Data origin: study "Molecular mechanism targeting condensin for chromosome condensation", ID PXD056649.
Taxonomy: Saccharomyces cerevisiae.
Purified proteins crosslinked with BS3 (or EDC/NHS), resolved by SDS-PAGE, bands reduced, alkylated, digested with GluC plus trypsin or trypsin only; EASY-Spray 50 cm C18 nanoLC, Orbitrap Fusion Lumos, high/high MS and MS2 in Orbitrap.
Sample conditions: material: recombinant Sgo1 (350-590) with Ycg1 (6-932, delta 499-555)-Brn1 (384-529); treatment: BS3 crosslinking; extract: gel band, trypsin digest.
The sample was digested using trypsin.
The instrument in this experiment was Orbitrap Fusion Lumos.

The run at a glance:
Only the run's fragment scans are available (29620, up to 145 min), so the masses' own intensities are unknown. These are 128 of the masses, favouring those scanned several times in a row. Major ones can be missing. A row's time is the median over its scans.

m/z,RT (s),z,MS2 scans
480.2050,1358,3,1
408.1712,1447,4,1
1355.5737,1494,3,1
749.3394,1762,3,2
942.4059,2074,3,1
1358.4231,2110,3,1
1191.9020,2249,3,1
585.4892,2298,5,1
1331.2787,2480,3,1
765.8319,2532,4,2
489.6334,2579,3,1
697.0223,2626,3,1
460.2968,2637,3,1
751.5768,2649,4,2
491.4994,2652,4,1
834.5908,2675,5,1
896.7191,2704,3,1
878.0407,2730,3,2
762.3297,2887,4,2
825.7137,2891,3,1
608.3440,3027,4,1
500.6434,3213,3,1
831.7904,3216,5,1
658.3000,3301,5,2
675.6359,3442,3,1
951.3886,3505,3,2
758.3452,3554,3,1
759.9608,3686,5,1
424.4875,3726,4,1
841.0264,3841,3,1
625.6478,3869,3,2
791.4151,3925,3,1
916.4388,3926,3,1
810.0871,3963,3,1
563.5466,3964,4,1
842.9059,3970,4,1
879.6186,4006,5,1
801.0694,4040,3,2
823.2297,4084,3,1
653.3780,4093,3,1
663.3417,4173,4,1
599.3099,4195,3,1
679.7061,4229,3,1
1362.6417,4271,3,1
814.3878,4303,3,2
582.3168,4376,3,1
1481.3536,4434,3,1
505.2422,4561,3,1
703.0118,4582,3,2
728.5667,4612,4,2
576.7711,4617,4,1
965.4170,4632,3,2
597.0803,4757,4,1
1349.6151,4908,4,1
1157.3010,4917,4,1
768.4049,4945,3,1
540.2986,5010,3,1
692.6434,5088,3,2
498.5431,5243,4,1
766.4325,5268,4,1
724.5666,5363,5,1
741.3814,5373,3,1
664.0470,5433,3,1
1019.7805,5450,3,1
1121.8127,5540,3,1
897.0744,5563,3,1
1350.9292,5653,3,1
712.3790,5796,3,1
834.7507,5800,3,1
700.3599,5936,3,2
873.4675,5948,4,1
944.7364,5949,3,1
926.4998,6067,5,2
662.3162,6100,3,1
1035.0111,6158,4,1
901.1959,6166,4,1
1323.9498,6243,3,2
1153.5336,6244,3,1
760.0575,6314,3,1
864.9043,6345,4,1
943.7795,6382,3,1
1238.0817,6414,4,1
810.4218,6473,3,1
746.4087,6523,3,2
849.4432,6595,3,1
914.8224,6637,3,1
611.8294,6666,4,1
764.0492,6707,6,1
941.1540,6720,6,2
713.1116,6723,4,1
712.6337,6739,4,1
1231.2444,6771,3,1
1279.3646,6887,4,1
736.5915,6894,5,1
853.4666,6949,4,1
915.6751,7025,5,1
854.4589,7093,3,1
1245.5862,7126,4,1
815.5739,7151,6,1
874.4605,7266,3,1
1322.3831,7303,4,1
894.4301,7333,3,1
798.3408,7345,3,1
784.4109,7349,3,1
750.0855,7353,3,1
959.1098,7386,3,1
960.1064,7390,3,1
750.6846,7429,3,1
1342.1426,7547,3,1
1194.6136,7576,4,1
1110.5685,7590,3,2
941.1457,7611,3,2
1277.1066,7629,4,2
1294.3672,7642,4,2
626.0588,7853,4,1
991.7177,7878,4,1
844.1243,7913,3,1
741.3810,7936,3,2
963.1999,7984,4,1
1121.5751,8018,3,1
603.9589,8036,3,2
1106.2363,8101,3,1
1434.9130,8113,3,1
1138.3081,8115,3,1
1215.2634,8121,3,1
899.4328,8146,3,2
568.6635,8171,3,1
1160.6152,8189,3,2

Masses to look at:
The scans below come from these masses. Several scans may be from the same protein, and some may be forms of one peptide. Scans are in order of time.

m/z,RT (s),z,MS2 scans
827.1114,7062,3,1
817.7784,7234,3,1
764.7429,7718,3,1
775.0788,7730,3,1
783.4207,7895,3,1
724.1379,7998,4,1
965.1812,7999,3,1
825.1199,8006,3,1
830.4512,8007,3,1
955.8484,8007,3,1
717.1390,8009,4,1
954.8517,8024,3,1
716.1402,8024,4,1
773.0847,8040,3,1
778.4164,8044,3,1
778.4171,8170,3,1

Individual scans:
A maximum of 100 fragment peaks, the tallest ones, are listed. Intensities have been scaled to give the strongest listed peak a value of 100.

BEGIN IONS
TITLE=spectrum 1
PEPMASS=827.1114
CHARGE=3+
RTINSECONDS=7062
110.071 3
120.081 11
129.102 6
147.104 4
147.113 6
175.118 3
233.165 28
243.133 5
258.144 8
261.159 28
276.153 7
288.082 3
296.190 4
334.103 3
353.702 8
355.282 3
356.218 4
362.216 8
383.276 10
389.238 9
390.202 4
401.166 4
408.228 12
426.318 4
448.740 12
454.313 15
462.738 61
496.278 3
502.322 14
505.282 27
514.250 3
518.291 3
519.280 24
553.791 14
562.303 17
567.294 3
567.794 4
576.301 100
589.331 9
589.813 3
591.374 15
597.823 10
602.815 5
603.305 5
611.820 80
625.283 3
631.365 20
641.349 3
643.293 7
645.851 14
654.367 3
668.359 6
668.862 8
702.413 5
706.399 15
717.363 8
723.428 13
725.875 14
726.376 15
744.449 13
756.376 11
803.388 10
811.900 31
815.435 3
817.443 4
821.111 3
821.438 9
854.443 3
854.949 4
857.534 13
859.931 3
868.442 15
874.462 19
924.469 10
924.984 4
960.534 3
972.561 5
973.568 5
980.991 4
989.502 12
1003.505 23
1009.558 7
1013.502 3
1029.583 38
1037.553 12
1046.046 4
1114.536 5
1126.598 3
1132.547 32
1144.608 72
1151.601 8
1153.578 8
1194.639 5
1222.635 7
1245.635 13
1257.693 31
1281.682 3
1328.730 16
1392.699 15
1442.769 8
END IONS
Putative IDs: {"RLIAHDW[+31.9898]LNALDGDLIELLEK": "probable"}
Source protein: Condensin complex subunit 3 (YCG1, Q06680)
Labelled peaks: 110.071 is imm. H | 129.102 is y1-H2O | 147.113 is y1 | 243.133 is internal IE | 258.144 is y2-H2O | 276.153 is y2 | 288.082 is internal DGD | 296.190 is b5^2 | 334.103 is internal DW[+31.9898] | 353.702 is b6^2 | 355.282 is a3 | 356.218 is internal LIE | 383.276 is b3 | 389.238 is y3 | 401.166 is internal LDGD | 426.318 is a4 | 454.313 is b4 | 462.738 is b7^2 | 502.322 is y4 | 519.280 is b8^2 | 567.294 is b9-H2O^2 | 567.794 is b9-H2O^2 M+1 | 576.301 is b9^2 | 591.374 is b5 | 602.815 is b10-H2O^2 | 603.305 is b10-NH3^2 | 611.820 is b10^2 | 631.365 is y5 | 668.359 is b11^2 | 668.862 is b11^2 M+1 | 706.399 is b6 | 717.363 is b12-NH3^2 | 725.875 is b12^2 | 726.376 is b12^2 M+1 | 744.449 is y6 | 803.388 is b14-NH3^2 | 811.900 is b14^2 | 821.111 is precursor-H2O^3 | 821.438 is precursor-NH3^3 | 857.534 is y7 | 859.931 is b15-NH3^2 | 868.442 is b15^2 | 924.469 is b7 | 924.984 is b16^2 | 972.561 is y8 | 973.568 is y8 M+1 | 980.991 is b17-NH3^2 | 989.502 is b17^2 | 1009.558 is a8 | 1013.502 is y17^2 | 1029.583 is y9 | 1037.553 is b8 | 1046.046 is b18^2 | 1126.598 is y10-H2O | 1144.608 is y10 | 1151.601 is b9 | 1194.639 is a10 | 1222.635 is b10 | 1257.693 is y11 | 1328.730 is y12 | 1442.769 is y13

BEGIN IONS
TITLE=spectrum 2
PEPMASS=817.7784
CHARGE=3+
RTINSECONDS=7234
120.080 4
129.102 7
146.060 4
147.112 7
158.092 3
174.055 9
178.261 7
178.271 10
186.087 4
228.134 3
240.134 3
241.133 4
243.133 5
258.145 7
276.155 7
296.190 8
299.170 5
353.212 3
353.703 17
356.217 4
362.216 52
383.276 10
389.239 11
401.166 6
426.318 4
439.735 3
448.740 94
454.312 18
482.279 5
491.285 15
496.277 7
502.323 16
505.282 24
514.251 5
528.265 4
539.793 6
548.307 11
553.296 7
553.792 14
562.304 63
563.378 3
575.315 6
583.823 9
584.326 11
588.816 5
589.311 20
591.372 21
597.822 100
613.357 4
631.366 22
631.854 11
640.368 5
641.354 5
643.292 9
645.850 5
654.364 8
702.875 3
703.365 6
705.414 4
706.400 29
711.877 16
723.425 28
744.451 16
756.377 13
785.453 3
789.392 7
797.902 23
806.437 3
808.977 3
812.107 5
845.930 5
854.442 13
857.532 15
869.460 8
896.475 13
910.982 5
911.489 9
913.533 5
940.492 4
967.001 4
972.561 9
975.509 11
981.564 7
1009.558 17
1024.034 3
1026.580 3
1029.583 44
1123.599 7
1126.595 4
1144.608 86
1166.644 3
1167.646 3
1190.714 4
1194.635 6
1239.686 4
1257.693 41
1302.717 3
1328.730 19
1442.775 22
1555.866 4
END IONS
Compared with scan 1, the neutral mass is about 28.00 Da lighter. Recurring here: that scan's y6, y7, y8, y9, y10, y11, y12 and y13. Moved by the same mass, divided by the ion's charge: scan 1's b7 to 896.475, b7^2 to 448.740, b8 to 1009.558, b8^2 to 505.282, b9 to 1123.599.
Putative IDs: {"RLIAHDW[+3.9949]LNALDGDLIELLEK": "probable"}
Source protein: Condensin complex subunit 3 (YCG1, Q06680)
Labelled peaks: 129.102 is y1-H2O | 147.112 is y1 | 158.092 is internal NA-CO | 186.087 is internal NA | 228.134 is internal LN | 243.133 is internal IE | 258.145 is y2-H2O | 276.155 is y2 | 296.190 is b5^2 | 299.170 is internal LNA | 353.703 is b6^2 | 356.217 is internal LIE | 383.276 is b3 | 389.239 is y3 | 401.166 is internal LDGD | 426.318 is a4 | 439.735 is b7-H2O^2 | 448.740 is b7^2 | 454.312 is b4 | 496.277 is b8-H2O^2 | 502.323 is y4 | 505.282 is b8^2 | 553.296 is b9-H2O^2 | 553.792 is b9-NH3^2 | 562.304 is b9^2 | 563.378 is a5 | 588.816 is b10-H2O^2 | 589.311 is b10-NH3^2 | 591.372 is b5 | 597.822 is b10^2 | 613.357 is y5-H2O | 631.366 is y5 | 645.850 is b11-NH3^2 | 654.364 is b11^2 | 702.875 is b12-H2O^2 | 703.365 is b12-NH3^2 | 706.400 is b6 | 711.877 is b12^2 | 744.451 is y6 | 789.392 is b14-NH3^2 | 797.902 is b14^2 | 812.107 is precursor-NH3^3 | 845.930 is b15-NH3^2 | 854.442 is b15^2 | 857.532 is y7 | 896.475 is b7 | 910.982 is b16^2 | 911.489 is b16^2 M+1 | 967.001 is b17-NH3^2 | 972.561 is y8 | 975.509 is b17^2 | 981.564 is a8 | 1009.558 is b8 | 1029.583 is y9 | 1123.599 is b9 | 1126.595 is y10-H2O | 1144.608 is y10 | 1166.644 is a10 | 1167.646 is a10 M+1 | 1194.635 is b10 | 1239.686 is y11-H2O | 1257.693 is y11 | 1328.730 is y12 | 1442.775 is y13 | 1555.866 is y14

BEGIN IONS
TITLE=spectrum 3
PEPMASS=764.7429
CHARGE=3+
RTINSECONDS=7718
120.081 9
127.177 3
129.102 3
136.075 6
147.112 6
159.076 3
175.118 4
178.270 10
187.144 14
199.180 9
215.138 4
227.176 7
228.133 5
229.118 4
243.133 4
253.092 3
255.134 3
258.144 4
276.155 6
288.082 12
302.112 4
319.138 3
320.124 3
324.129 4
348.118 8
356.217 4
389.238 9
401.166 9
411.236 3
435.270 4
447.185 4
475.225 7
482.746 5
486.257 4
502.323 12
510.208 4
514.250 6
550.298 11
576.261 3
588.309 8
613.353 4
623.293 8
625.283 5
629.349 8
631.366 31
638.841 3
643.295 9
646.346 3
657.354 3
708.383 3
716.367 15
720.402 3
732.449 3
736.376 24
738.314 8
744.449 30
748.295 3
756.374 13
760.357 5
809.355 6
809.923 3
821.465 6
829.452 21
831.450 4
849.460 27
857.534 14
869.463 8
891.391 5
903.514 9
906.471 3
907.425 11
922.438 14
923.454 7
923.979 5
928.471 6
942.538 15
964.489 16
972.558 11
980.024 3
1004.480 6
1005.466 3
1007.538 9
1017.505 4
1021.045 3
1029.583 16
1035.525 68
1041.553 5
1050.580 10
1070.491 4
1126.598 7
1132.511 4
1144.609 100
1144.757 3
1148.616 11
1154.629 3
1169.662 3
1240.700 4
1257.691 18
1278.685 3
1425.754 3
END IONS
Compared with scan 2, this peptide measures about 159.11 Da lighter. Shared peaks include that scan's y4, y5, y6, y7, y8, y9, y10 and y11. Moved by the same mass, divided by the ion's charge: that scan's b9 to 964.489 (b8 here), b9^2 to 482.746 (b8^2 here), b10 to 1035.525 (b9 here).
Putative IDs: {"LIAHDWLN[+0.9840]ALDGDLIELLEK": "confident"}
Source protein: Condensin complex subunit 3 (YCG1, Q06680)
Labelled peaks: 129.102 is y1-H2O | 147.112 is y1 | 199.180 is a2 | 215.138 is internal IE-CO | 227.176 is b2 | 229.118 is internal LN[+0.9840] | 243.133 is internal IE | 253.092 is internal HD | 258.144 is y2-H2O | 276.155 is y2 | 288.082 is internal DGD | 302.112 is internal DW | 324.129 is internal AHD | 356.217 is internal LIE | 389.238 is y3 | 401.166 is internal LDGD | 435.270 is b4 | 482.746 is b8^2 | 502.323 is y4 | 510.208 is internal AHDW | 550.298 is b5 | 613.353 is y5-H2O | 629.349 is y11^2 | 631.366 is y5 | 708.383 is a6 | 736.376 is b6 | 744.449 is y6 | 821.465 is a7 | 831.450 is b7-H2O | 849.460 is b7 | 857.534 is y7 | 964.489 is b8 | 972.558 is y8 | 1017.505 is b9-H2O | 1029.583 is y9 | 1035.525 is b9 | 1126.598 is y10-H2O | 1144.609 is y10 | 1148.616 is b10 | 1257.691 is y11 | 1425.754 is y13-H2O

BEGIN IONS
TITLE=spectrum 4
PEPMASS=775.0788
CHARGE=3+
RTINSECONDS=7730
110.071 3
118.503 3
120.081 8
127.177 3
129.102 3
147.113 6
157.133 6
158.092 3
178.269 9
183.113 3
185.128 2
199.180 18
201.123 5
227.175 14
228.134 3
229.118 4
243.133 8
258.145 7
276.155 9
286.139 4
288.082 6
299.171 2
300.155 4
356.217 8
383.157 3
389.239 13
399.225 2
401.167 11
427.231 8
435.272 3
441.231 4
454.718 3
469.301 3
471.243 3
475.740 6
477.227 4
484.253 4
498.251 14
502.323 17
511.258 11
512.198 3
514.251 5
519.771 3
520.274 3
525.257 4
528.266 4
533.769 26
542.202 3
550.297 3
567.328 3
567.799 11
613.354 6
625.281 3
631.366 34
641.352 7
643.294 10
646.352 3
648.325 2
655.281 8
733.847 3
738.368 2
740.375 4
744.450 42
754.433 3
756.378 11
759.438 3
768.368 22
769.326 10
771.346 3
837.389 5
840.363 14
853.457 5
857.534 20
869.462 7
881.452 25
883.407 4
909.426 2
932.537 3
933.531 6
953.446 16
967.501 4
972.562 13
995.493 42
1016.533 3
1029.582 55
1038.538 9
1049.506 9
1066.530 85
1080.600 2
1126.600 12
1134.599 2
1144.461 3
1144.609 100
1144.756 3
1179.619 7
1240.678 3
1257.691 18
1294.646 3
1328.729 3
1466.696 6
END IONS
Against scan 1, this peptide measures about 156.10 Da lighter. The peaks in common include that scan's y5, y6, y7, y8, y9, y10, y11 and y12. Shifted by that mass: scan 1's b3 to 227.175 (b2 here), b5 to 435.272 (b4 here), b6 to 550.297 (b5 here), b7 to 768.368 (b6 here), b8 to 881.452 (b7 here).
Putative IDs: {"LIAHDW[+31.9898]LNALDGDLIELLEK": "probable"}
Source protein: Condensin complex subunit 3 (YCG1, Q06680)
Labelled peaks: 110.071 is imm. H | 129.102 is y1-H2O | 147.113 is y1 | 157.133 is internal IA-CO | 185.128 is internal IA | 199.180 is a2 | 201.123 is internal LD-CO | 227.175 is b2 | 228.134 is internal LN | 229.118 is internal LD | 243.133 is internal IE | 258.145 is y2-H2O | 276.155 is y2 | 286.139 is internal LDG | 288.082 is internal DGD | 299.171 is internal LNA | 300.155 is internal ALD | 356.217 is internal LIE | 389.239 is y3 | 399.225 is internal GDLI | 401.167 is internal LDGD | 435.272 is b4 | 441.231 is b7^2 | 469.301 is internal LIEL | 471.243 is internal DLIE | 498.251 is b8^2 | 502.323 is y4 | 525.257 is b9-NH3^2 | 533.769 is b9^2 | 542.202 is internal AHDW[+31.9898] | 550.297 is b5 | 613.354 is y5-H2O | 631.366 is y5 | 733.847 is b13^2 | 740.375 is a6 | 744.450 is y6 | 768.368 is b6 | 853.457 is a7 | 857.534 is y7 | 881.452 is b7 | 967.501 is a8 | 972.562 is y8 | 995.493 is b8 | 1029.582 is y9 | 1038.538 is a9 | 1049.506 is b9-NH3 | 1066.530 is b9 | 1126.600 is y10-H2O | 1144.609 is y10 | 1179.619 is b10 | 1257.691 is y11 | 1294.646 is b11 | 1328.729 is y12 | 1466.696 is b13

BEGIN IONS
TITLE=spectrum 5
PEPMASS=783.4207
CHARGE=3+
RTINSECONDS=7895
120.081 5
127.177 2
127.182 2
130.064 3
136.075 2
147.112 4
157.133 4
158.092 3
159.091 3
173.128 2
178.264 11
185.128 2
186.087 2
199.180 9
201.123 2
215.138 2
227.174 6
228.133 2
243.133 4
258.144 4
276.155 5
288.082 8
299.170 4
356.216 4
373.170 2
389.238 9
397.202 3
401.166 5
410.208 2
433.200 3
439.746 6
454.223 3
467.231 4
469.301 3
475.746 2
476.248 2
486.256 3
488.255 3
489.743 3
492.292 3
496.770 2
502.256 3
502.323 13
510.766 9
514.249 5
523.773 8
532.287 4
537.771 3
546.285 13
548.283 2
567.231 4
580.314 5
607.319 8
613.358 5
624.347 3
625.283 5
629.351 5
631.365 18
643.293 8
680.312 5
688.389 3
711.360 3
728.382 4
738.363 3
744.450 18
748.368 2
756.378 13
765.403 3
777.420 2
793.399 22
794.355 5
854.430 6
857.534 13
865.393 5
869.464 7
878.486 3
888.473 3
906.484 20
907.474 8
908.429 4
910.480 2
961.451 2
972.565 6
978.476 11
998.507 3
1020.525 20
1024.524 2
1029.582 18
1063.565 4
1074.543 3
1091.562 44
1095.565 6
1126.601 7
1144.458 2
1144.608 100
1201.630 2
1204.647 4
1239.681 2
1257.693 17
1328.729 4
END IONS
Relative to scan 4, this peptide measures about 25.03 Da heavier. Recurring here: that scan's y5, y6, y7, y8, y9, y10, y11 and y12. Shifted by that mass, divided by the ion's charge: scan 4's b6 to 793.399, b7 to 906.484, b8 to 1020.525, b8^2 to 510.766, b9 to 1091.562.
Putative IDs: {"LIAH[+57.0215]DWLNALDGDLIELLEK": "likely"}
Source protein: Condensin complex subunit 3 (YCG1, Q06680), if the peptide is right
Labelled peaks: 147.112 is y1 | 157.133 is internal IA-CO | 158.092 is internal NA-CO | 159.091 is imm. W | 185.128 is internal IA | 186.087 is internal NA | 199.180 is a2 | 215.138 is internal IE-CO | 227.174 is b2 | 228.133 is internal LN | 243.133 is internal IE | 258.144 is y2-H2O | 276.155 is y2 | 288.082 is internal DGD | 299.170 is internal LNA | 356.216 is internal LIE | 389.238 is y3 | 397.202 is b6^2 | 401.166 is internal LDGD | 469.301 is internal LIEL | 492.292 is b4 | 502.256 is b8-NH3^2 | 502.323 is y4 | 510.766 is b8^2 | 537.771 is b9-NH3^2 | 546.285 is b9^2 | 567.231 is internal AH[+57.0215]DW | 607.319 is b5 | 613.358 is y5-H2O | 629.351 is y11^2 | 631.365 is y5 | 744.450 is y6 | 765.403 is a6 | 777.420 is precursor-H2O^3 | 793.399 is b6 | 857.534 is y7 | 878.486 is a7 | 888.473 is b7-H2O | 906.484 is b7 | 972.565 is y8 | 1020.525 is b8 | 1029.582 is y9 | 1063.565 is a9 | 1074.543 is b9-NH3 | 1091.562 is b9 | 1126.601 is y10-H2O | 1144.608 is y10 | 1204.647 is b10 | 1239.681 is y11-H2O | 1257.693 is y11 | 1328.729 is y12

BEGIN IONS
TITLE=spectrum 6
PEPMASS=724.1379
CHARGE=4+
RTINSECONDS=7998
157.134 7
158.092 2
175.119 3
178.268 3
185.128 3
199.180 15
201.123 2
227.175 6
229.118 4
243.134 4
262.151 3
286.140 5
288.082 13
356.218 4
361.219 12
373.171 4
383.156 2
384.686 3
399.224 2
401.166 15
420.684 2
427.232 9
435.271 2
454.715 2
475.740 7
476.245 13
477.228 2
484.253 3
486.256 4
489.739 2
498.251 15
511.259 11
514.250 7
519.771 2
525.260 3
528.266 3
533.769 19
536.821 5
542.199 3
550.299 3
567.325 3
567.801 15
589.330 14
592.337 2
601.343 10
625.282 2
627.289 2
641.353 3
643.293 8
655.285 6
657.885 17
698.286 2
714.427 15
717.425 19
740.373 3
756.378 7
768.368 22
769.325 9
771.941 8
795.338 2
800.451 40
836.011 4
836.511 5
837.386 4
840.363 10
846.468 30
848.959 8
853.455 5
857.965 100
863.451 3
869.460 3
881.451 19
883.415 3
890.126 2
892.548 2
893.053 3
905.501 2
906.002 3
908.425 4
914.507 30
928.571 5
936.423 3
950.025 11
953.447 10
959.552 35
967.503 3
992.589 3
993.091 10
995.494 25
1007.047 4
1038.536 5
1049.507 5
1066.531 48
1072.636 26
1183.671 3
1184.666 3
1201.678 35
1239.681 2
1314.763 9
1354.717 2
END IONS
Against scan 4, this peptide measures about 570.31 Da heavier. Shared peaks include that scan's b4, b5, b6, b7, b8, b8^2, b9 and b9^2. Moved by the same mass: that scan's y1 to 717.425 (y6 here), y2 to 846.468 (y7 here), y3 to 959.552 (y8 here), y4 to 1072.636 (y9 here), y5 to 1201.678 (y10 here).
Putative IDs: {"LIAHDW[+31.9898]LNALDGDLIELLEKLDVSR": "probable"}
Source protein: Condensin complex subunit 3 (YCG1, Q06680)
Labelled peaks: 157.134 is internal IA-CO | 158.092 is y1-NH3 | 175.119 is y1 | 185.128 is internal IA | 199.180 is a2 | 201.123 is internal LD-CO | 227.175 is b2 | 229.118 is internal LD | 243.134 is internal IE | 262.151 is y2 | 286.140 is internal LDG | 288.082 is internal DGD | 356.218 is internal LIE | 361.219 is y3 | 384.686 is b6^2 | 399.224 is internal GDLI | 401.166 is internal LDGD | 435.271 is b4 | 476.245 is y4 | 486.256 is internal EKLD | 489.739 is b8-NH3^2 | 498.251 is b8^2 | 525.260 is b9-NH3^2 | 533.769 is b9^2 | 536.821 is y9^2 | 542.199 is internal AHDW[+31.9898] | 550.299 is b5 | 589.330 is y5 | 592.337 is y10-H2O^2 | 601.343 is y10^2 | 657.885 is y11^2 | 714.427 is y12^2 | 717.425 is y6 | 740.373 is a6 | 768.368 is b6 | 771.941 is y13^2 | 800.451 is y14^2 | 846.468 is y7 | 848.959 is y15-H2O^2 | 853.455 is a7 | 857.965 is y15^2 | 881.451 is b7 | 905.501 is y16-H2O^2 | 906.002 is y16-NH3^2 | 914.507 is y16^2 | 950.025 is y17^2 | 959.552 is y8 | 967.503 is a8 | 995.494 is b8 | 1007.047 is y18^2 | 1038.536 is a9 | 1049.507 is b9-NH3 | 1066.531 is b9 | 1072.636 is y9 | 1183.671 is y10-H2O | 1184.666 is y10-H2O M+1 | 1201.678 is y10 | 1314.763 is y11

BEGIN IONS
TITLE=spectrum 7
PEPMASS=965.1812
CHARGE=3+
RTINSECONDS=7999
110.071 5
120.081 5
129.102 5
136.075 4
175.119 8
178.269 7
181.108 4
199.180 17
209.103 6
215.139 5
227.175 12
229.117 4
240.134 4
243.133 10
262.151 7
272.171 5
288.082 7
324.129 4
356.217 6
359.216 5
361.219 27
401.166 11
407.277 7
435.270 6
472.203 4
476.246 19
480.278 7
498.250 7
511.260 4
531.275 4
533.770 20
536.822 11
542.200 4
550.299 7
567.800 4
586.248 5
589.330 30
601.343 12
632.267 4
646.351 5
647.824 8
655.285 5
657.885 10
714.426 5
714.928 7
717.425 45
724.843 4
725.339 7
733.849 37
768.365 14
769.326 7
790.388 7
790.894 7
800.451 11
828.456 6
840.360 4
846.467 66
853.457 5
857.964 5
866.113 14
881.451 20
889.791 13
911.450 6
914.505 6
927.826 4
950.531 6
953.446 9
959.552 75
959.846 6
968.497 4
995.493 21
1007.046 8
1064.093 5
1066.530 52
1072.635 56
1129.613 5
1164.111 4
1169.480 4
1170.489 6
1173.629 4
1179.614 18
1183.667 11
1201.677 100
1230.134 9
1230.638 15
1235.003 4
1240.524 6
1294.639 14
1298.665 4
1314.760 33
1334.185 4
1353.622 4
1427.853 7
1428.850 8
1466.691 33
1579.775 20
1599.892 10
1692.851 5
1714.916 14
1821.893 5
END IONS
The same neutral mass as scan 6, at another charge and at about the same time. Shared peaks include scan 6's y10^2, y11, y11^2, y12^2, y14^2, y15^2, y16^2 and y18^2.
Putative IDs: {"LIAHDW[+31.9898]LNALDGDLIELLEKLDVSR": "probable"}
Source protein: Condensin complex subunit 3 (YCG1, Q06680)
Labelled peaks: 110.071 is imm. H | 175.119 is y1 | 181.108 is internal AH-CO | 199.180 is a2 | 209.103 is internal AH | 215.139 is internal IE-CO | 227.175 is b2 | 229.117 is internal LD | 243.133 is internal IE | 262.151 is y2 | 288.082 is internal DGD | 324.129 is internal AHD | 356.217 is internal LIE | 359.216 is y6^2 | 361.219 is y3 | 401.166 is internal LDGD | 407.277 is a4 | 435.270 is b4 | 476.246 is y4 | 480.278 is y8^2 | 498.250 is b8^2 | 533.770 is b9^2 | 536.822 is y9^2 | 542.200 is internal AHDW[+31.9898] | 550.299 is b5 | 589.330 is y5 | 601.343 is y10^2 | 647.824 is b11^2 | 657.885 is y11^2 | 714.426 is y12^2 | 714.928 is y12^2 M+1 | 717.425 is y6 | 724.843 is b13-H2O^2 | 725.339 is b13-NH3^2 | 733.849 is b13^2 | 768.365 is b6 | 790.388 is b14^2 | 790.894 is b14^2 M+1 | 800.451 is y14^2 | 828.456 is y7-H2O | 846.467 is y7 | 853.457 is a7 | 857.964 is y15^2 | 866.113 is y22^3 | 881.451 is b7 | 889.791 is y23^3 | 911.450 is b16^2 | 914.505 is y16^2 | 959.552 is y8 | 995.493 is b8 | 1007.046 is y18^2 | 1066.530 is b9 | 1072.635 is y9 | 1164.111 is y20-NH3^2 | 1179.614 is b10 | 1183.667 is y10-H2O | 1201.677 is y10 | 1230.134 is y21^2 | 1230.638 is y21^2 M+1 | 1294.639 is b11 | 1298.665 is y22^2 | 1314.760 is y11 | 1334.185 is y23^2 | 1427.853 is y12 | 1428.850 is y12 M+1 | 1466.691 is b13 | 1579.775 is b14 | 1599.892 is y14 | 1692.851 is b15 | 1714.916 is y15 | 1821.893 is b16

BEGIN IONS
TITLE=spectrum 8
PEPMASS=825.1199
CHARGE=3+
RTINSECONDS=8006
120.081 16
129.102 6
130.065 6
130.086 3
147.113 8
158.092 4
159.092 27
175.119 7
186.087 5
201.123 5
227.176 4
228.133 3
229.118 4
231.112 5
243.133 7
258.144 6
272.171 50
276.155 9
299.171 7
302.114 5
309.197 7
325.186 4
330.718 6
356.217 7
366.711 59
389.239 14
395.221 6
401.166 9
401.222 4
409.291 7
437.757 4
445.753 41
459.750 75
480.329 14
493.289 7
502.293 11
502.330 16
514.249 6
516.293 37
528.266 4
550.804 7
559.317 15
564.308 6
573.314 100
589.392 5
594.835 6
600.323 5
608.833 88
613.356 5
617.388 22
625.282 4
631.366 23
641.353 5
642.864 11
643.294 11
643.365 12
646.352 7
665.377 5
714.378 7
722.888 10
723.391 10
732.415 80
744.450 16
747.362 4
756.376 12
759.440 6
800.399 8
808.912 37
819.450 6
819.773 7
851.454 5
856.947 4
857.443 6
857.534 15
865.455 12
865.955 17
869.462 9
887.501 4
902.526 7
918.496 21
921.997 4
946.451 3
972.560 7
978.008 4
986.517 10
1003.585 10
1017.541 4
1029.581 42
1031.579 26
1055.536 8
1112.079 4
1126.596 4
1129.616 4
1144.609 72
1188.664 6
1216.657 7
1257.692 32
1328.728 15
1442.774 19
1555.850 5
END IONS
Compared with scan 1, the neutral mass is about 5.97 Da lighter. Recurring here: scan 1's y6, y7, y8, y9, y10, y11, y12 and y13. Moved by the same mass, divided by the ion's charge: that scan's b7 to 918.496, b7^2 to 459.750, b8 to 1031.579, b8^2 to 516.293, b9^2 to 573.314.
Putative IDs: {"[+26.0157]-RLIAHDWLNALDGDLIELLEK": "likely"}
Source protein: Condensin complex subunit 3 (YCG1, Q06680), if the peptide is right
Labelled peaks: 129.102 is y1-H2O | 130.086 is y1-NH3 | 147.113 is y1 | 158.092 is internal NA-CO | 159.092 is imm. W | 186.087 is internal NA | 201.123 is internal LD-CO | 227.176 is internal LI | 228.133 is internal LN | 229.118 is internal LD | 243.133 is internal IE | 258.144 is y2-H2O | 276.155 is y2 | 299.171 is internal LNA | 302.114 is internal DW | 309.197 is b5^2 | 356.217 is internal LIE | 366.711 is b6^2 | 389.239 is y3 | 401.166 is internal LDGD | 409.291 is b3 | 459.750 is b7^2 | 480.329 is b4 | 516.293 is b8^2 | 564.308 is b9-H2O^2 | 573.314 is b9^2 | 589.392 is a5 | 600.323 is b10-NH3^2 | 608.833 is b10^2 | 613.356 is y5-H2O | 617.388 is b5 | 631.366 is y5 | 665.377 is b11^2 | 714.378 is b12-NH3^2 | 722.888 is b12^2 | 723.391 is b12^2 M+1 | 732.415 is b6 | 744.450 is y6 | 800.399 is b14-NH3^2 | 808.912 is b14^2 | 819.450 is precursor-NH3^3 | 856.947 is b15-NH3^2 | 857.443 is b15-NH3^2 M+1 | 857.534 is y7 | 865.455 is b15^2 | 865.955 is b15^2 M+1 | 918.496 is b7 | 921.997 is b16^2 | 972.560 is y8 | 978.008 is b17-NH3^2 | 986.517 is b17^2 | 1003.585 is a8 | 1029.581 is y9 | 1031.579 is b8 | 1126.596 is y10-H2O | 1144.609 is y10 | 1188.664 is a10 | 1216.657 is b10 | 1257.692 is y11 | 1328.728 is y12 | 1442.774 is y13 | 1555.850 is y14

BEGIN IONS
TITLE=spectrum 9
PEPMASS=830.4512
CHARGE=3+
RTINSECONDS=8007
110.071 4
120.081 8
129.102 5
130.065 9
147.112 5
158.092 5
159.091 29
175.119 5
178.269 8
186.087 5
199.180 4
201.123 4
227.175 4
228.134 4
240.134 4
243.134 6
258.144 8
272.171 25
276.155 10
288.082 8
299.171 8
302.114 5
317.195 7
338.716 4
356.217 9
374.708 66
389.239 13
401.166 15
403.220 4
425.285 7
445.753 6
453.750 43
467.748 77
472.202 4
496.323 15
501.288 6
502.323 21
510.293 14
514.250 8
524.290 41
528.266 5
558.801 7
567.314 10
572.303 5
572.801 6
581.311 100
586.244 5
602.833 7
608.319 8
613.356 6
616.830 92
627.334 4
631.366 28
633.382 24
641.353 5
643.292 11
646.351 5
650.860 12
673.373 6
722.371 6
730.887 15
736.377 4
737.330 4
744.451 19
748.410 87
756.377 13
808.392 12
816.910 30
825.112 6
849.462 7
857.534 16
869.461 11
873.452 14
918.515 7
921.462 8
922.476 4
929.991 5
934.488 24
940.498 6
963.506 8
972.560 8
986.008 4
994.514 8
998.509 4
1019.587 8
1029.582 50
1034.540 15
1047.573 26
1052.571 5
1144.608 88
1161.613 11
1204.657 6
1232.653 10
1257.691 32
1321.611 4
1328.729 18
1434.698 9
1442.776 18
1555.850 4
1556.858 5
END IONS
Compared with scan 1, this peptide measures about 10.02 Da heavier. Shared peaks include that scan's y6, y7, y8, y9, y10, y11, y12 and y13. Shifted by that mass, divided by the ion's charge: scan 1's b7 to 934.488, b7^2 to 467.748, b8 to 1047.573, b8^2 to 524.290, b9 to 1161.613.
Putative IDs: {"[+42.0106]-RLIAHDWLNALDGDLIELLEK": "likely"}
Source protein: Condensin complex subunit 3 (YCG1, Q06680), if the peptide is right
Labelled peaks: 110.071 is imm. H | 129.102 is y1-H2O | 147.112 is y1 | 158.092 is internal NA-CO | 159.091 is imm. W | 186.087 is internal NA | 199.180 is internal LI-CO | 227.175 is internal LI | 228.134 is internal LN | 243.134 is internal IE | 258.144 is y2-H2O | 276.155 is y2 | 288.082 is internal DGD | 299.171 is internal LNA | 302.114 is internal DW | 317.195 is b5^2 | 356.217 is internal LIE | 374.708 is b6^2 | 389.239 is y3 | 401.166 is internal LDGD | 425.285 is b3 | 467.748 is b7^2 | 496.323 is b4 | 502.323 is y4 | 524.290 is b8^2 | 572.303 is b9-H2O^2 | 572.801 is b9-H2O^2 M+1 | 581.311 is b9^2 | 608.319 is b10-NH3^2 | 613.356 is y5-H2O | 616.830 is b10^2 | 631.366 is y5 | 633.382 is b5 | 673.373 is b11^2 | 722.371 is b12-NH3^2 | 730.887 is b12^2 | 744.451 is y6 | 748.410 is b6 | 808.392 is b14-NH3^2 | 816.910 is b14^2 | 857.534 is y7 | 873.452 is b15^2 | 929.991 is b16^2 | 934.488 is b7 | 972.560 is y8 | 986.008 is b17-NH3^2 | 994.514 is b17^2 | 1029.582 is y9 | 1047.573 is b8 | 1144.608 is y10 | 1161.613 is b9 | 1204.657 is a10 | 1232.653 is b10 | 1257.691 is y11 | 1328.729 is y12 | 1442.776 is y13 | 1555.850 is y14 | 1556.858 is y14 M+1

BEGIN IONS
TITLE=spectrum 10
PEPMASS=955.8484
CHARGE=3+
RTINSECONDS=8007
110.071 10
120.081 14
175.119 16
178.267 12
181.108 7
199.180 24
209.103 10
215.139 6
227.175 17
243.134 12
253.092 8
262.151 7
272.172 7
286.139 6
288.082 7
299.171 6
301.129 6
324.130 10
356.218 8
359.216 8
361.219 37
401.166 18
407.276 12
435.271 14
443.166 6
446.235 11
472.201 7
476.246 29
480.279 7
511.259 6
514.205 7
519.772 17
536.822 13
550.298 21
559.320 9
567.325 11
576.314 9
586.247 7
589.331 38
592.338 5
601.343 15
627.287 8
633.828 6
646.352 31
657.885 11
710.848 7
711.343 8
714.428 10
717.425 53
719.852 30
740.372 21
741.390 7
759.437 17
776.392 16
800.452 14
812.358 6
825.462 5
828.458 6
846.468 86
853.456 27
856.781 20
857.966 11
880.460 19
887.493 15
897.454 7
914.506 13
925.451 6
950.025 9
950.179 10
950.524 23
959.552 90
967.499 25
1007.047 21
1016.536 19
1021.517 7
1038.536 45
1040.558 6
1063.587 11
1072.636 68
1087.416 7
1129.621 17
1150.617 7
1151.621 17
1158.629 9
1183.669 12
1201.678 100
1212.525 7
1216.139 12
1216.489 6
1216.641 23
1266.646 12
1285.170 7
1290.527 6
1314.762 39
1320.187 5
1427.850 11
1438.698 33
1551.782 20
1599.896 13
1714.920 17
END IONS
Compared with scan 7, the neutral mass is about 28.00 Da lighter. The peaks in common include scan 7's y12, y12^2, y14, y14^2, y15, y15^2, y16^2 and y18^2. Shifted by that mass, divided by the ion's charge: that scan's b6 to 740.372, b7 to 853.456, b8 to 967.499, b9 to 1038.536, b9^2 to 519.772.
Putative IDs: {"LIAHDW[+3.9949]LNALDGDLIELLEKLDVSR": "probable"}
Source protein: Condensin complex subunit 3 (YCG1, Q06680)
Labelled peaks: 110.071 is imm. H | 175.119 is y1 | 181.108 is internal AH-CO | 199.180 is a2 | 209.103 is internal AH | 215.139 is internal IE-CO | 227.175 is b2 | 243.134 is internal IE | 253.092 is internal HD | 262.151 is y2 | 286.139 is internal LDG | 288.082 is internal DGD | 299.171 is internal LNA | 324.130 is internal AHD | 356.218 is internal LIE | 359.216 is y6^2 | 361.219 is y3 | 401.166 is internal LDGD | 407.276 is a4 | 435.271 is b4 | 443.166 is internal HDW[+3.9949] | 476.246 is y4 | 480.279 is y8^2 | 511.259 is b9-NH3^2 | 514.205 is internal AHDW[+3.9949] | 519.772 is b9^2 | 536.822 is y9^2 | 550.298 is b5 | 576.314 is b10^2 | 589.331 is y5 | 592.338 is y10-H2O^2 | 601.343 is y10^2 | 633.828 is b11^2 | 657.885 is y11^2 | 710.848 is b13-H2O^2 | 711.343 is b13-NH3^2 | 714.428 is y12^2 | 717.425 is y6 | 719.852 is b13^2 | 740.372 is b6 | 776.392 is b14^2 | 800.452 is y14^2 | 825.462 is a7 | 828.458 is y7-H2O | 846.468 is y7 | 853.456 is b7 | 856.781 is y22^3 | 857.966 is y15^2 | 880.460 is y23^3 | 897.454 is b16^2 | 914.506 is y16^2 | 950.025 is y17^2 | 950.179 is precursor-NH3^3 | 959.552 is y8 | 967.499 is b8 | 1007.047 is y18^2 | 1021.517 is b9-NH3 | 1038.536 is b9 | 1063.587 is y19^2 | 1072.636 is y9 | 1151.621 is b10 | 1158.629 is y20^2 | 1183.669 is y10-H2O | 1201.678 is y10 | 1216.139 is y21^2 | 1216.641 is y21^2 M+1 | 1266.646 is b11 | 1314.762 is y11 | 1320.187 is y23^2 | 1427.850 is y12 | 1438.698 is b13 | 1551.782 is b14 | 1599.896 is y14 | 1714.920 is y15

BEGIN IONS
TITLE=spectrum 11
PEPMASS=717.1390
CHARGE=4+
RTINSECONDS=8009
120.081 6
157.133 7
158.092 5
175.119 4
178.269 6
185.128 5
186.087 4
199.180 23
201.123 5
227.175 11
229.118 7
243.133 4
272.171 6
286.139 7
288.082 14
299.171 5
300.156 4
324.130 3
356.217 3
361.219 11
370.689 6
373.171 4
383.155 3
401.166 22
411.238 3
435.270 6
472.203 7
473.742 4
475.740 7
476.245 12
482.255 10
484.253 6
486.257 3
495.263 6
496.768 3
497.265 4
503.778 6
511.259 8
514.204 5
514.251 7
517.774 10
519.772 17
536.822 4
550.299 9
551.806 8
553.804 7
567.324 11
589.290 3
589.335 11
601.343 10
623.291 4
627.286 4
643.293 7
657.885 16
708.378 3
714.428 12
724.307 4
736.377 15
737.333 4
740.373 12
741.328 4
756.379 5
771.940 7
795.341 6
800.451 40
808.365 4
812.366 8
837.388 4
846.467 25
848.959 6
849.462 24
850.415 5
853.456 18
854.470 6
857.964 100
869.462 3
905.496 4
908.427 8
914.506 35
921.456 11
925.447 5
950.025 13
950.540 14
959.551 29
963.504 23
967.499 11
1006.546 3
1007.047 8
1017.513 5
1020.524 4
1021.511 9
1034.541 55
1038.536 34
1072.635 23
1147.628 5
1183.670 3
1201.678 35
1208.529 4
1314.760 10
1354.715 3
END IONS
Same neutral mass as scan 10, at another charge and at about the same time. Shared peaks include scan 10's y11, y11^2, y12^2, y14^2, y15^2, y16^2, y17^2 and y18^2.
Putative IDs: {"LIAHDW[+3.9949]LNALDGDLIELLEKLDVSR": "probable"}
Source protein: Condensin complex subunit 3 (YCG1, Q06680)
Labelled peaks: 157.133 is internal IA-CO | 158.092 is y1-NH3 | 175.119 is y1 | 185.128 is internal IA | 186.087 is internal NA | 199.180 is a2 | 201.123 is internal LD-CO | 227.175 is b2 | 229.118 is internal LD | 243.133 is internal IE | 286.139 is internal LDG | 288.082 is internal DGD | 299.171 is internal LNA | 300.156 is internal ALD | 324.130 is internal AHD | 356.217 is internal LIE | 361.219 is y3 | 370.689 is b6^2 | 401.166 is internal LDGD | 435.270 is b4 | 475.740 is b8-NH3^2 | 476.245 is y4 | 484.253 is b8^2 | 486.257 is internal EKLD | 511.259 is b9-NH3^2 | 514.204 is internal AHDW[+3.9949] | 519.772 is b9^2 | 536.822 is y9^2 | 550.299 is b5 | 589.335 is y5 | 601.343 is y10^2 | 657.885 is y11^2 | 714.428 is y12^2 | 740.373 is b6 | 771.940 is y13^2 | 800.451 is y14^2 | 846.467 is y7 | 848.959 is y15-H2O^2 | 853.456 is b7 | 857.964 is y15^2 | 905.496 is y16-H2O^2 | 914.506 is y16^2 | 950.025 is y17^2 | 959.551 is y8 | 967.499 is b8 | 1007.047 is y18^2 | 1020.524 is b9-H2O | 1021.511 is b9-NH3 | 1038.536 is b9 | 1072.635 is y9 | 1183.670 is y10-H2O | 1201.678 is y10 | 1314.760 is y11

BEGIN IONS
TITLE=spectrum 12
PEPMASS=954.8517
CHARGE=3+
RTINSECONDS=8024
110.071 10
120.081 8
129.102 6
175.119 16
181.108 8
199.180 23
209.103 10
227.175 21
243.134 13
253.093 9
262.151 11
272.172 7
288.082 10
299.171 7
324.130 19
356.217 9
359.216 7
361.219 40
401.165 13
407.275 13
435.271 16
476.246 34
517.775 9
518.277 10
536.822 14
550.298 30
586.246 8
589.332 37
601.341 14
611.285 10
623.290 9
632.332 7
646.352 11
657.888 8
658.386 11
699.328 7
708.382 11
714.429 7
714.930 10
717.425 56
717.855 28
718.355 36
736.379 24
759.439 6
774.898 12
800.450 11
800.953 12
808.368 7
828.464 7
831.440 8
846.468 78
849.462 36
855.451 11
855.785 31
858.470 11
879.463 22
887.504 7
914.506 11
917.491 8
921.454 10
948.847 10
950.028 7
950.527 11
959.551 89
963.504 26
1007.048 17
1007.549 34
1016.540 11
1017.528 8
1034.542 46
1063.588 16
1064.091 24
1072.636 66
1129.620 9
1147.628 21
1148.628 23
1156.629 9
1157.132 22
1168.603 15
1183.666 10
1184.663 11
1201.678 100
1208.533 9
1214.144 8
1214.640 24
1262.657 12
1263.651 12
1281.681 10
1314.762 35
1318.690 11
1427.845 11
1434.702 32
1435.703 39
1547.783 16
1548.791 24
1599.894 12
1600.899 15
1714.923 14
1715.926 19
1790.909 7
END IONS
Putative IDs: {"LIAHDWLNALDGDLIELLEKLDVSR as its M+1 isotope": "confident"}
Source protein: Condensin complex subunit 3 (YCG1, Q06680)
Labelled peaks: 110.071 is imm. H | 175.119 is y1 | 181.108 is internal AH-CO | 199.180 is a2 | 209.103 is internal AH | 227.175 is b2 | 243.134 is internal IE | 253.093 is internal HD | 262.151 is y2 | 288.082 is internal DGD | 299.171 is internal LNA | 324.130 is internal AHD | 356.217 is internal LIE | 359.216 is y6^2 | 361.219 is y3 | 401.165 is internal LDGD | 407.275 is a4 | 435.271 is b4 | 476.246 is y4 | 517.775 is b9^2 | 518.277 is b9^2 M+1 | 536.822 is y9^2 | 550.298 is b5 | 589.332 is y5 | 601.341 is y10^2 | 657.888 is y11^2 | 658.386 is y11^2 M+1 | 708.382 is a6 | 714.429 is y12^2 | 714.930 is y12^2 M+1 | 717.425 is y6 | 717.855 is b13^2 | 718.355 is b13^2 M+1 | 736.379 is b6 | 800.450 is y14^2 | 800.953 is y14^2 M+1 | 828.464 is y7-H2O | 846.468 is y7 | 849.462 is b7 | 855.451 is y22^3 | 855.785 is y22^3 M+1 | 914.506 is y16^2 | 948.847 is precursor-NH3^3 | 950.028 is y17^2 | 950.527 is y17^2 M+1 | 959.551 is y8 | 963.504 is b8 | 1007.048 is y18^2 | 1007.549 is y18^2 M+1 | 1016.540 is b9-H2O | 1034.542 is b9 | 1063.588 is y19^2 | 1064.091 is y19^2 M+1 | 1072.636 is y9 | 1129.620 is b10-H2O | 1147.628 is b10 | 1148.628 is b10 M+1 | 1156.629 is y20^2 | 1157.132 is y20^2 M+1 | 1183.666 is y10-H2O | 1184.663 is y10-H2O M+1 | 1201.678 is y10 | 1214.144 is y21^2 | 1214.640 is y21^2 M+1 | 1262.657 is b11 | 1263.651 is b11 M+1 | 1314.762 is y11 | 1427.845 is y12 | 1434.702 is b13 | 1435.703 is b13 M+1 | 1547.783 is b14 | 1548.791 is b14 M+1 | 1599.894 is y14 | 1600.899 is y14 M+1 | 1714.923 is y15 | 1715.926 is y15 M+1

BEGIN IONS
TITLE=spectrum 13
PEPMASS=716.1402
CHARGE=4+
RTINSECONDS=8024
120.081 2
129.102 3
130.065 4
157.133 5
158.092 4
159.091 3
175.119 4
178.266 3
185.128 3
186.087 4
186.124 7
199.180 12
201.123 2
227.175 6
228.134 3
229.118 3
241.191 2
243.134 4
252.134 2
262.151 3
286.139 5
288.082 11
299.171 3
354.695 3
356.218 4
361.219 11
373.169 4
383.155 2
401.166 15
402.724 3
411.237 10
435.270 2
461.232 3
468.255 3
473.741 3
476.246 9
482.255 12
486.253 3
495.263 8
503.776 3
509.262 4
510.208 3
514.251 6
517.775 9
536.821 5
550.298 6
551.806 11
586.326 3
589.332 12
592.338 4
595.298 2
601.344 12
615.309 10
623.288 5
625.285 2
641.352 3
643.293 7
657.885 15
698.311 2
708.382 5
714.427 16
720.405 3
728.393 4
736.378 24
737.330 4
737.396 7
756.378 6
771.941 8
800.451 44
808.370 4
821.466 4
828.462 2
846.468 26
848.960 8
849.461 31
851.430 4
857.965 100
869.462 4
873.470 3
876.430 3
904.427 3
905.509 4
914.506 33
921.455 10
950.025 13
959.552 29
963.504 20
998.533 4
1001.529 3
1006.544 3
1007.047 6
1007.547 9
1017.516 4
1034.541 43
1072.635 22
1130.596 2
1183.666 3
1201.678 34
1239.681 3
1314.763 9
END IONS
Compared with scan 10, the neutral mass is about 3.99 Da lighter. Shared peaks include scan 10's y11, y11^2, y12^2, y14^2, y15^2, y16^2, y17^2 and y18^2. Moved by the same mass, divided by the ion's charge: that scan's b6 to 736.378, b7 to 849.461, b8 to 963.504, b9 to 1034.541, b9^2 to 517.775.
Putative IDs: {"LIAHDWLNALDGDLIELLEKLDVSR": "confident"}
Source protein: Condensin complex subunit 3 (YCG1, Q06680)
Labelled peaks: 157.133 is internal IA-CO | 158.092 is y1-NH3 | 159.091 is imm. W | 175.119 is y1 | 185.128 is internal IA | 186.087 is internal NA | 199.180 is a2 | 201.123 is internal LD-CO | 227.175 is b2 | 228.134 is internal LN | 229.118 is internal LD | 243.134 is internal IE | 262.151 is y2 | 286.139 is internal LDG | 288.082 is internal DGD | 299.171 is internal LNA | 356.218 is internal LIE | 361.219 is y3 | 401.166 is internal LDGD | 435.270 is b4 | 473.741 is b8-NH3^2 | 476.246 is y4 | 482.255 is b8^2 | 486.253 is internal EKLD | 509.262 is b9-NH3^2 | 510.208 is internal AHDW | 517.775 is b9^2 | 536.821 is y9^2 | 550.298 is b5 | 589.332 is y5 | 592.338 is y10-H2O^2 | 601.344 is y10^2 | 657.885 is y11^2 | 708.382 is a6 | 714.427 is y12^2 | 736.378 is b6 | 771.941 is y13^2 | 800.451 is y14^2 | 821.466 is a7 | 828.462 is y7-H2O | 846.468 is y7 | 848.960 is y15-H2O^2 | 849.461 is b7 | 857.965 is y15^2 | 905.509 is y16-H2O^2 | 914.506 is y16^2 | 950.025 is y17^2 | 959.552 is y8 | 963.504 is b8 | 998.533 is y18-NH3^2 | 1006.544 is a9 | 1007.047 is y18^2 | 1007.547 is y18^2 M+1 | 1017.516 is b9-NH3 | 1034.541 is b9 | 1072.635 is y9 | 1130.596 is b10-NH3 | 1183.666 is y10-H2O | 1201.678 is y10 | 1314.763 is y11

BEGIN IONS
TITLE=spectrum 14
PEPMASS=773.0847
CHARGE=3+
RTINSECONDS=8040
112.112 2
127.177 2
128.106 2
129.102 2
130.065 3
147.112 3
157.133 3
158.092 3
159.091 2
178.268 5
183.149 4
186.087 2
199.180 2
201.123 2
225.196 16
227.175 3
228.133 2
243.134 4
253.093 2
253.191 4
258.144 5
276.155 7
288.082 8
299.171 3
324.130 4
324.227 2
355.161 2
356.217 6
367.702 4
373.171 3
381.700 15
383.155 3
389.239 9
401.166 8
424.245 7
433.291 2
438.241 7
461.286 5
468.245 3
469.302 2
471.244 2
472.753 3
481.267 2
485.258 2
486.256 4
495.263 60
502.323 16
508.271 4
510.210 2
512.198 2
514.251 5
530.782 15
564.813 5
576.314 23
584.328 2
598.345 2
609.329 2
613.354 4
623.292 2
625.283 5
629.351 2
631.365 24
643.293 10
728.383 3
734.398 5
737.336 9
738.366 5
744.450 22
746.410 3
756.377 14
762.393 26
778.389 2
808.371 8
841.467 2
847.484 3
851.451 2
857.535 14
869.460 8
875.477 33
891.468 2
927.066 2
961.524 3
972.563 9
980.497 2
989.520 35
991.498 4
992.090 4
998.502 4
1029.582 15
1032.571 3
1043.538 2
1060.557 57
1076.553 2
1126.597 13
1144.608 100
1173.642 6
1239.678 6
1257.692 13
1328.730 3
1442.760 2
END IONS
Compared with scan 4, the neutral mass is about 5.98 Da lighter. Recurring here: scan 4's y5, y6, y7, y8, y9, y10, y11 and y12. Moved by the same mass, divided by the ion's charge: that scan's b6 to 762.393, b7 to 875.477, b7^2 to 438.241, b8 to 989.520, b8^2 to 495.263.
Putative IDs: {"[+26.0157]-LIAHDWLNALDGDLIELLEK": "likely"}
Source protein: Condensin complex subunit 3 (YCG1, Q06680), if the peptide is right
Labelled peaks: 112.112 is a1 | 129.102 is y1-H2O | 147.112 is y1 | 158.092 is internal NA-CO | 159.091 is imm. W | 186.087 is internal NA | 199.180 is internal LI-CO | 225.196 is a2 | 227.175 is internal LI | 228.133 is internal LN | 243.134 is internal IE | 253.093 is internal HD | 253.191 is b2 | 258.144 is y2-H2O | 276.155 is y2 | 288.082 is internal DGD | 299.171 is internal LNA | 324.130 is internal AHD | 324.227 is b3 | 356.217 is internal LIE | 381.700 is b6^2 | 389.239 is y3 | 401.166 is internal LDGD | 433.291 is a4 | 438.241 is b7^2 | 461.286 is b4 | 469.302 is internal LIEL | 471.244 is internal DLIE | 485.258 is internal ELLE | 486.256 is b8-H2O^2 | 495.263 is b8^2 | 502.323 is y4 | 510.210 is internal AHDW | 530.782 is b9^2 | 576.314 is b5 | 613.354 is y5-H2O | 629.351 is y11^2 | 631.365 is y5 | 734.398 is a6 | 744.450 is y6 | 762.393 is b6 | 847.484 is a7 | 857.535 is y7 | 875.477 is b7 | 961.524 is a8 | 972.563 is y8 | 989.520 is b8 | 1029.582 is y9 | 1043.538 is b9-NH3 | 1060.557 is b9 | 1126.597 is y10-H2O | 1144.608 is y10 | 1173.642 is b10 | 1239.678 is y11-H2O | 1257.692 is y11 | 1328.730 is y12 | 1442.760 is y13

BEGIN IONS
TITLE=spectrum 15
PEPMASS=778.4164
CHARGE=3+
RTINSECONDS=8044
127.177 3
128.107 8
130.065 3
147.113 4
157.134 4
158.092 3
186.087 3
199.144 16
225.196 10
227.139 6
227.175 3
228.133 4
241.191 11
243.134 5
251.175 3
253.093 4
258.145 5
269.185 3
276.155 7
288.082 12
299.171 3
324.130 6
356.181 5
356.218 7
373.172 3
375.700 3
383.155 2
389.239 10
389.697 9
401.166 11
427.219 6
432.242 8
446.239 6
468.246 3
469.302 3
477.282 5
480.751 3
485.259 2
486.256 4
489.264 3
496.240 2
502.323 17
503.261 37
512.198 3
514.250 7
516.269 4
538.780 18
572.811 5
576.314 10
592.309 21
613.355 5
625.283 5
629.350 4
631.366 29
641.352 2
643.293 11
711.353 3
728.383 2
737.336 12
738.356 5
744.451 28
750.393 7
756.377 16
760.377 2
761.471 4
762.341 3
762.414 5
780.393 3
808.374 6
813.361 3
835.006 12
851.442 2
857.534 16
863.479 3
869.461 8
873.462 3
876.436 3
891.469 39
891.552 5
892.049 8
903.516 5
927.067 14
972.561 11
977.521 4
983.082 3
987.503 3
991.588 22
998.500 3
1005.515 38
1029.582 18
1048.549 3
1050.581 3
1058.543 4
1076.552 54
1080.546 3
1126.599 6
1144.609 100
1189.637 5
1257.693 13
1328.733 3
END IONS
Compared with scan 4, the neutral mass is about 10.01 Da heavier. The peaks in common include that scan's y5, y6, y7, y8, y9, y10, y11 and y12. Shifted by that mass, divided by the ion's charge: that scan's b7 to 891.469, b7^2 to 446.239, b8 to 1005.515, b8^2 to 503.261, b9 to 1076.552.
Putative IDs: {"[+42.0106]-LIAHDWLNALDGDLIELLEK": "likely"}
Source protein: Condensin complex subunit 3 (YCG1, Q06680), if the peptide is right
Labelled peaks: 128.107 is a1 | 147.113 is y1 | 158.092 is internal NA-CO | 186.087 is internal NA | 227.175 is internal LI | 228.133 is internal LN | 241.191 is a2 | 243.134 is internal IE | 251.175 is b2-H2O | 253.093 is internal HD | 258.145 is y2-H2O | 269.185 is b2 | 276.155 is y2 | 288.082 is internal DGD | 299.171 is internal LNA | 324.130 is internal AHD | 356.218 is internal LIE | 389.239 is y3 | 389.697 is b6^2 | 401.166 is internal LDGD | 446.239 is b7^2 | 469.302 is internal LIEL | 477.282 is b4 | 485.259 is internal ELLE | 502.323 is y4 | 503.261 is b8^2 | 538.780 is b9^2 | 572.811 is y10^2 | 592.309 is b5 | 613.355 is y5-H2O | 629.350 is y11^2 | 631.366 is y5 | 744.451 is y6 | 760.377 is b6-H2O | 857.534 is y7 | 863.479 is a7 | 873.462 is b7-H2O | 891.469 is b7 | 972.561 is y8 | 977.521 is a8 | 987.503 is b8-H2O | 1005.515 is b8 | 1029.582 is y9 | 1058.543 is b9-H2O | 1076.552 is b9 | 1126.599 is y10-H2O | 1144.609 is y10 | 1189.637 is b10 | 1257.693 is y11 | 1328.733 is y12

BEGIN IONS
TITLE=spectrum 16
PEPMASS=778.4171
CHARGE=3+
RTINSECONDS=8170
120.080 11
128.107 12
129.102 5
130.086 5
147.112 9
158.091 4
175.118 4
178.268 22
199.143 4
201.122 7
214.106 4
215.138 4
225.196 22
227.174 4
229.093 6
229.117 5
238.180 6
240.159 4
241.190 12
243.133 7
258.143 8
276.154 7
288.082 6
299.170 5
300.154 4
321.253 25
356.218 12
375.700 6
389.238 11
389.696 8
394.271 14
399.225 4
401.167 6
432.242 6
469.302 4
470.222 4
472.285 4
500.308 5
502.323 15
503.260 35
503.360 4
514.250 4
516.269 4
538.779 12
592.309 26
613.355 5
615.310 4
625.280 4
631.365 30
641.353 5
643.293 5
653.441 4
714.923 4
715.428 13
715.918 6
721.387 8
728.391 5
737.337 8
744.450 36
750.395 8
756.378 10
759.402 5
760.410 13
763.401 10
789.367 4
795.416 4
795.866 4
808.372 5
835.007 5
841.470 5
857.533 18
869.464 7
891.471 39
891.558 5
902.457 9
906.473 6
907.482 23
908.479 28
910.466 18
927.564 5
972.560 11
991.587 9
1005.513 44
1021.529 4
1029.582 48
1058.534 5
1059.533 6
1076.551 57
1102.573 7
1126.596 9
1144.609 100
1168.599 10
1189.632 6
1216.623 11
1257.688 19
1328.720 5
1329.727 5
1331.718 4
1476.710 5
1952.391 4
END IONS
Putative IDs: unassigned

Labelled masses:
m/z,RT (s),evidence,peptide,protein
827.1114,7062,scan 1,RLIAHDW[+31.9898]LNALDGDLIELLEK,YCG1
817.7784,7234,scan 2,RLIAHDW[+3.9949]LNALDGDLIELLEK,YCG1
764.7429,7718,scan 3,LIAHDWLN[+0.9840]ALDGDLIELLEK,YCG1
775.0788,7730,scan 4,LIAHDW[+31.9898]LNALDGDLIELLEK,YCG1
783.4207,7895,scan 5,LIAH[+57.0215]DWLNALDGDLIELLEK (uncertain),"YCG1, if the peptide is right"
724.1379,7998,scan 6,LIAHDW[+31.9898]LNALDGDLIELLEKLDVSR,YCG1
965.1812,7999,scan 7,LIAHDW[+31.9898]LNALDGDLIELLEKLDVSR,YCG1
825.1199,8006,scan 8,[+26.0157]-RLIAHDWLNALDGDLIELLEK (uncertain),"YCG1, if the peptide is right"
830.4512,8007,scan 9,[+42.0106]-RLIAHDWLNALDGDLIELLEK (uncertain),"YCG1, if the peptide is right"
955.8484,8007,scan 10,LIAHDW[+3.9949]LNALDGDLIELLEKLDVSR,YCG1
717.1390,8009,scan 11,LIAHDW[+3.9949]LNALDGDLIELLEKLDVSR,YCG1
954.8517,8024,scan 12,LIAHDWLNALDGDLIELLEKLDVSR as its M+1 isotope,YCG1
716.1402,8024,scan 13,LIAHDWLNALDGDLIELLEKLDVSR,YCG1
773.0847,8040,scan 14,[+26.0157]-LIAHDWLNALDGDLIELLEK (uncertain),"YCG1, if the peptide is right"
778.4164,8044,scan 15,[+42.0106]-LIAHDWLNALDGDLIELLEK (uncertain),"YCG1, if the peptide is right"
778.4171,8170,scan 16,unknown,-

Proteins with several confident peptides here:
- Scans 1, 2, 3, 4, 6, 7, 10, 11, 12 and 13: 3 peptides of Condensin complex subunit 3 (YCG1, Q06680). These scans cover residues 297-322 of its 1035 residues. Scans 5, 8, 9, 14 and 15 may belong here too.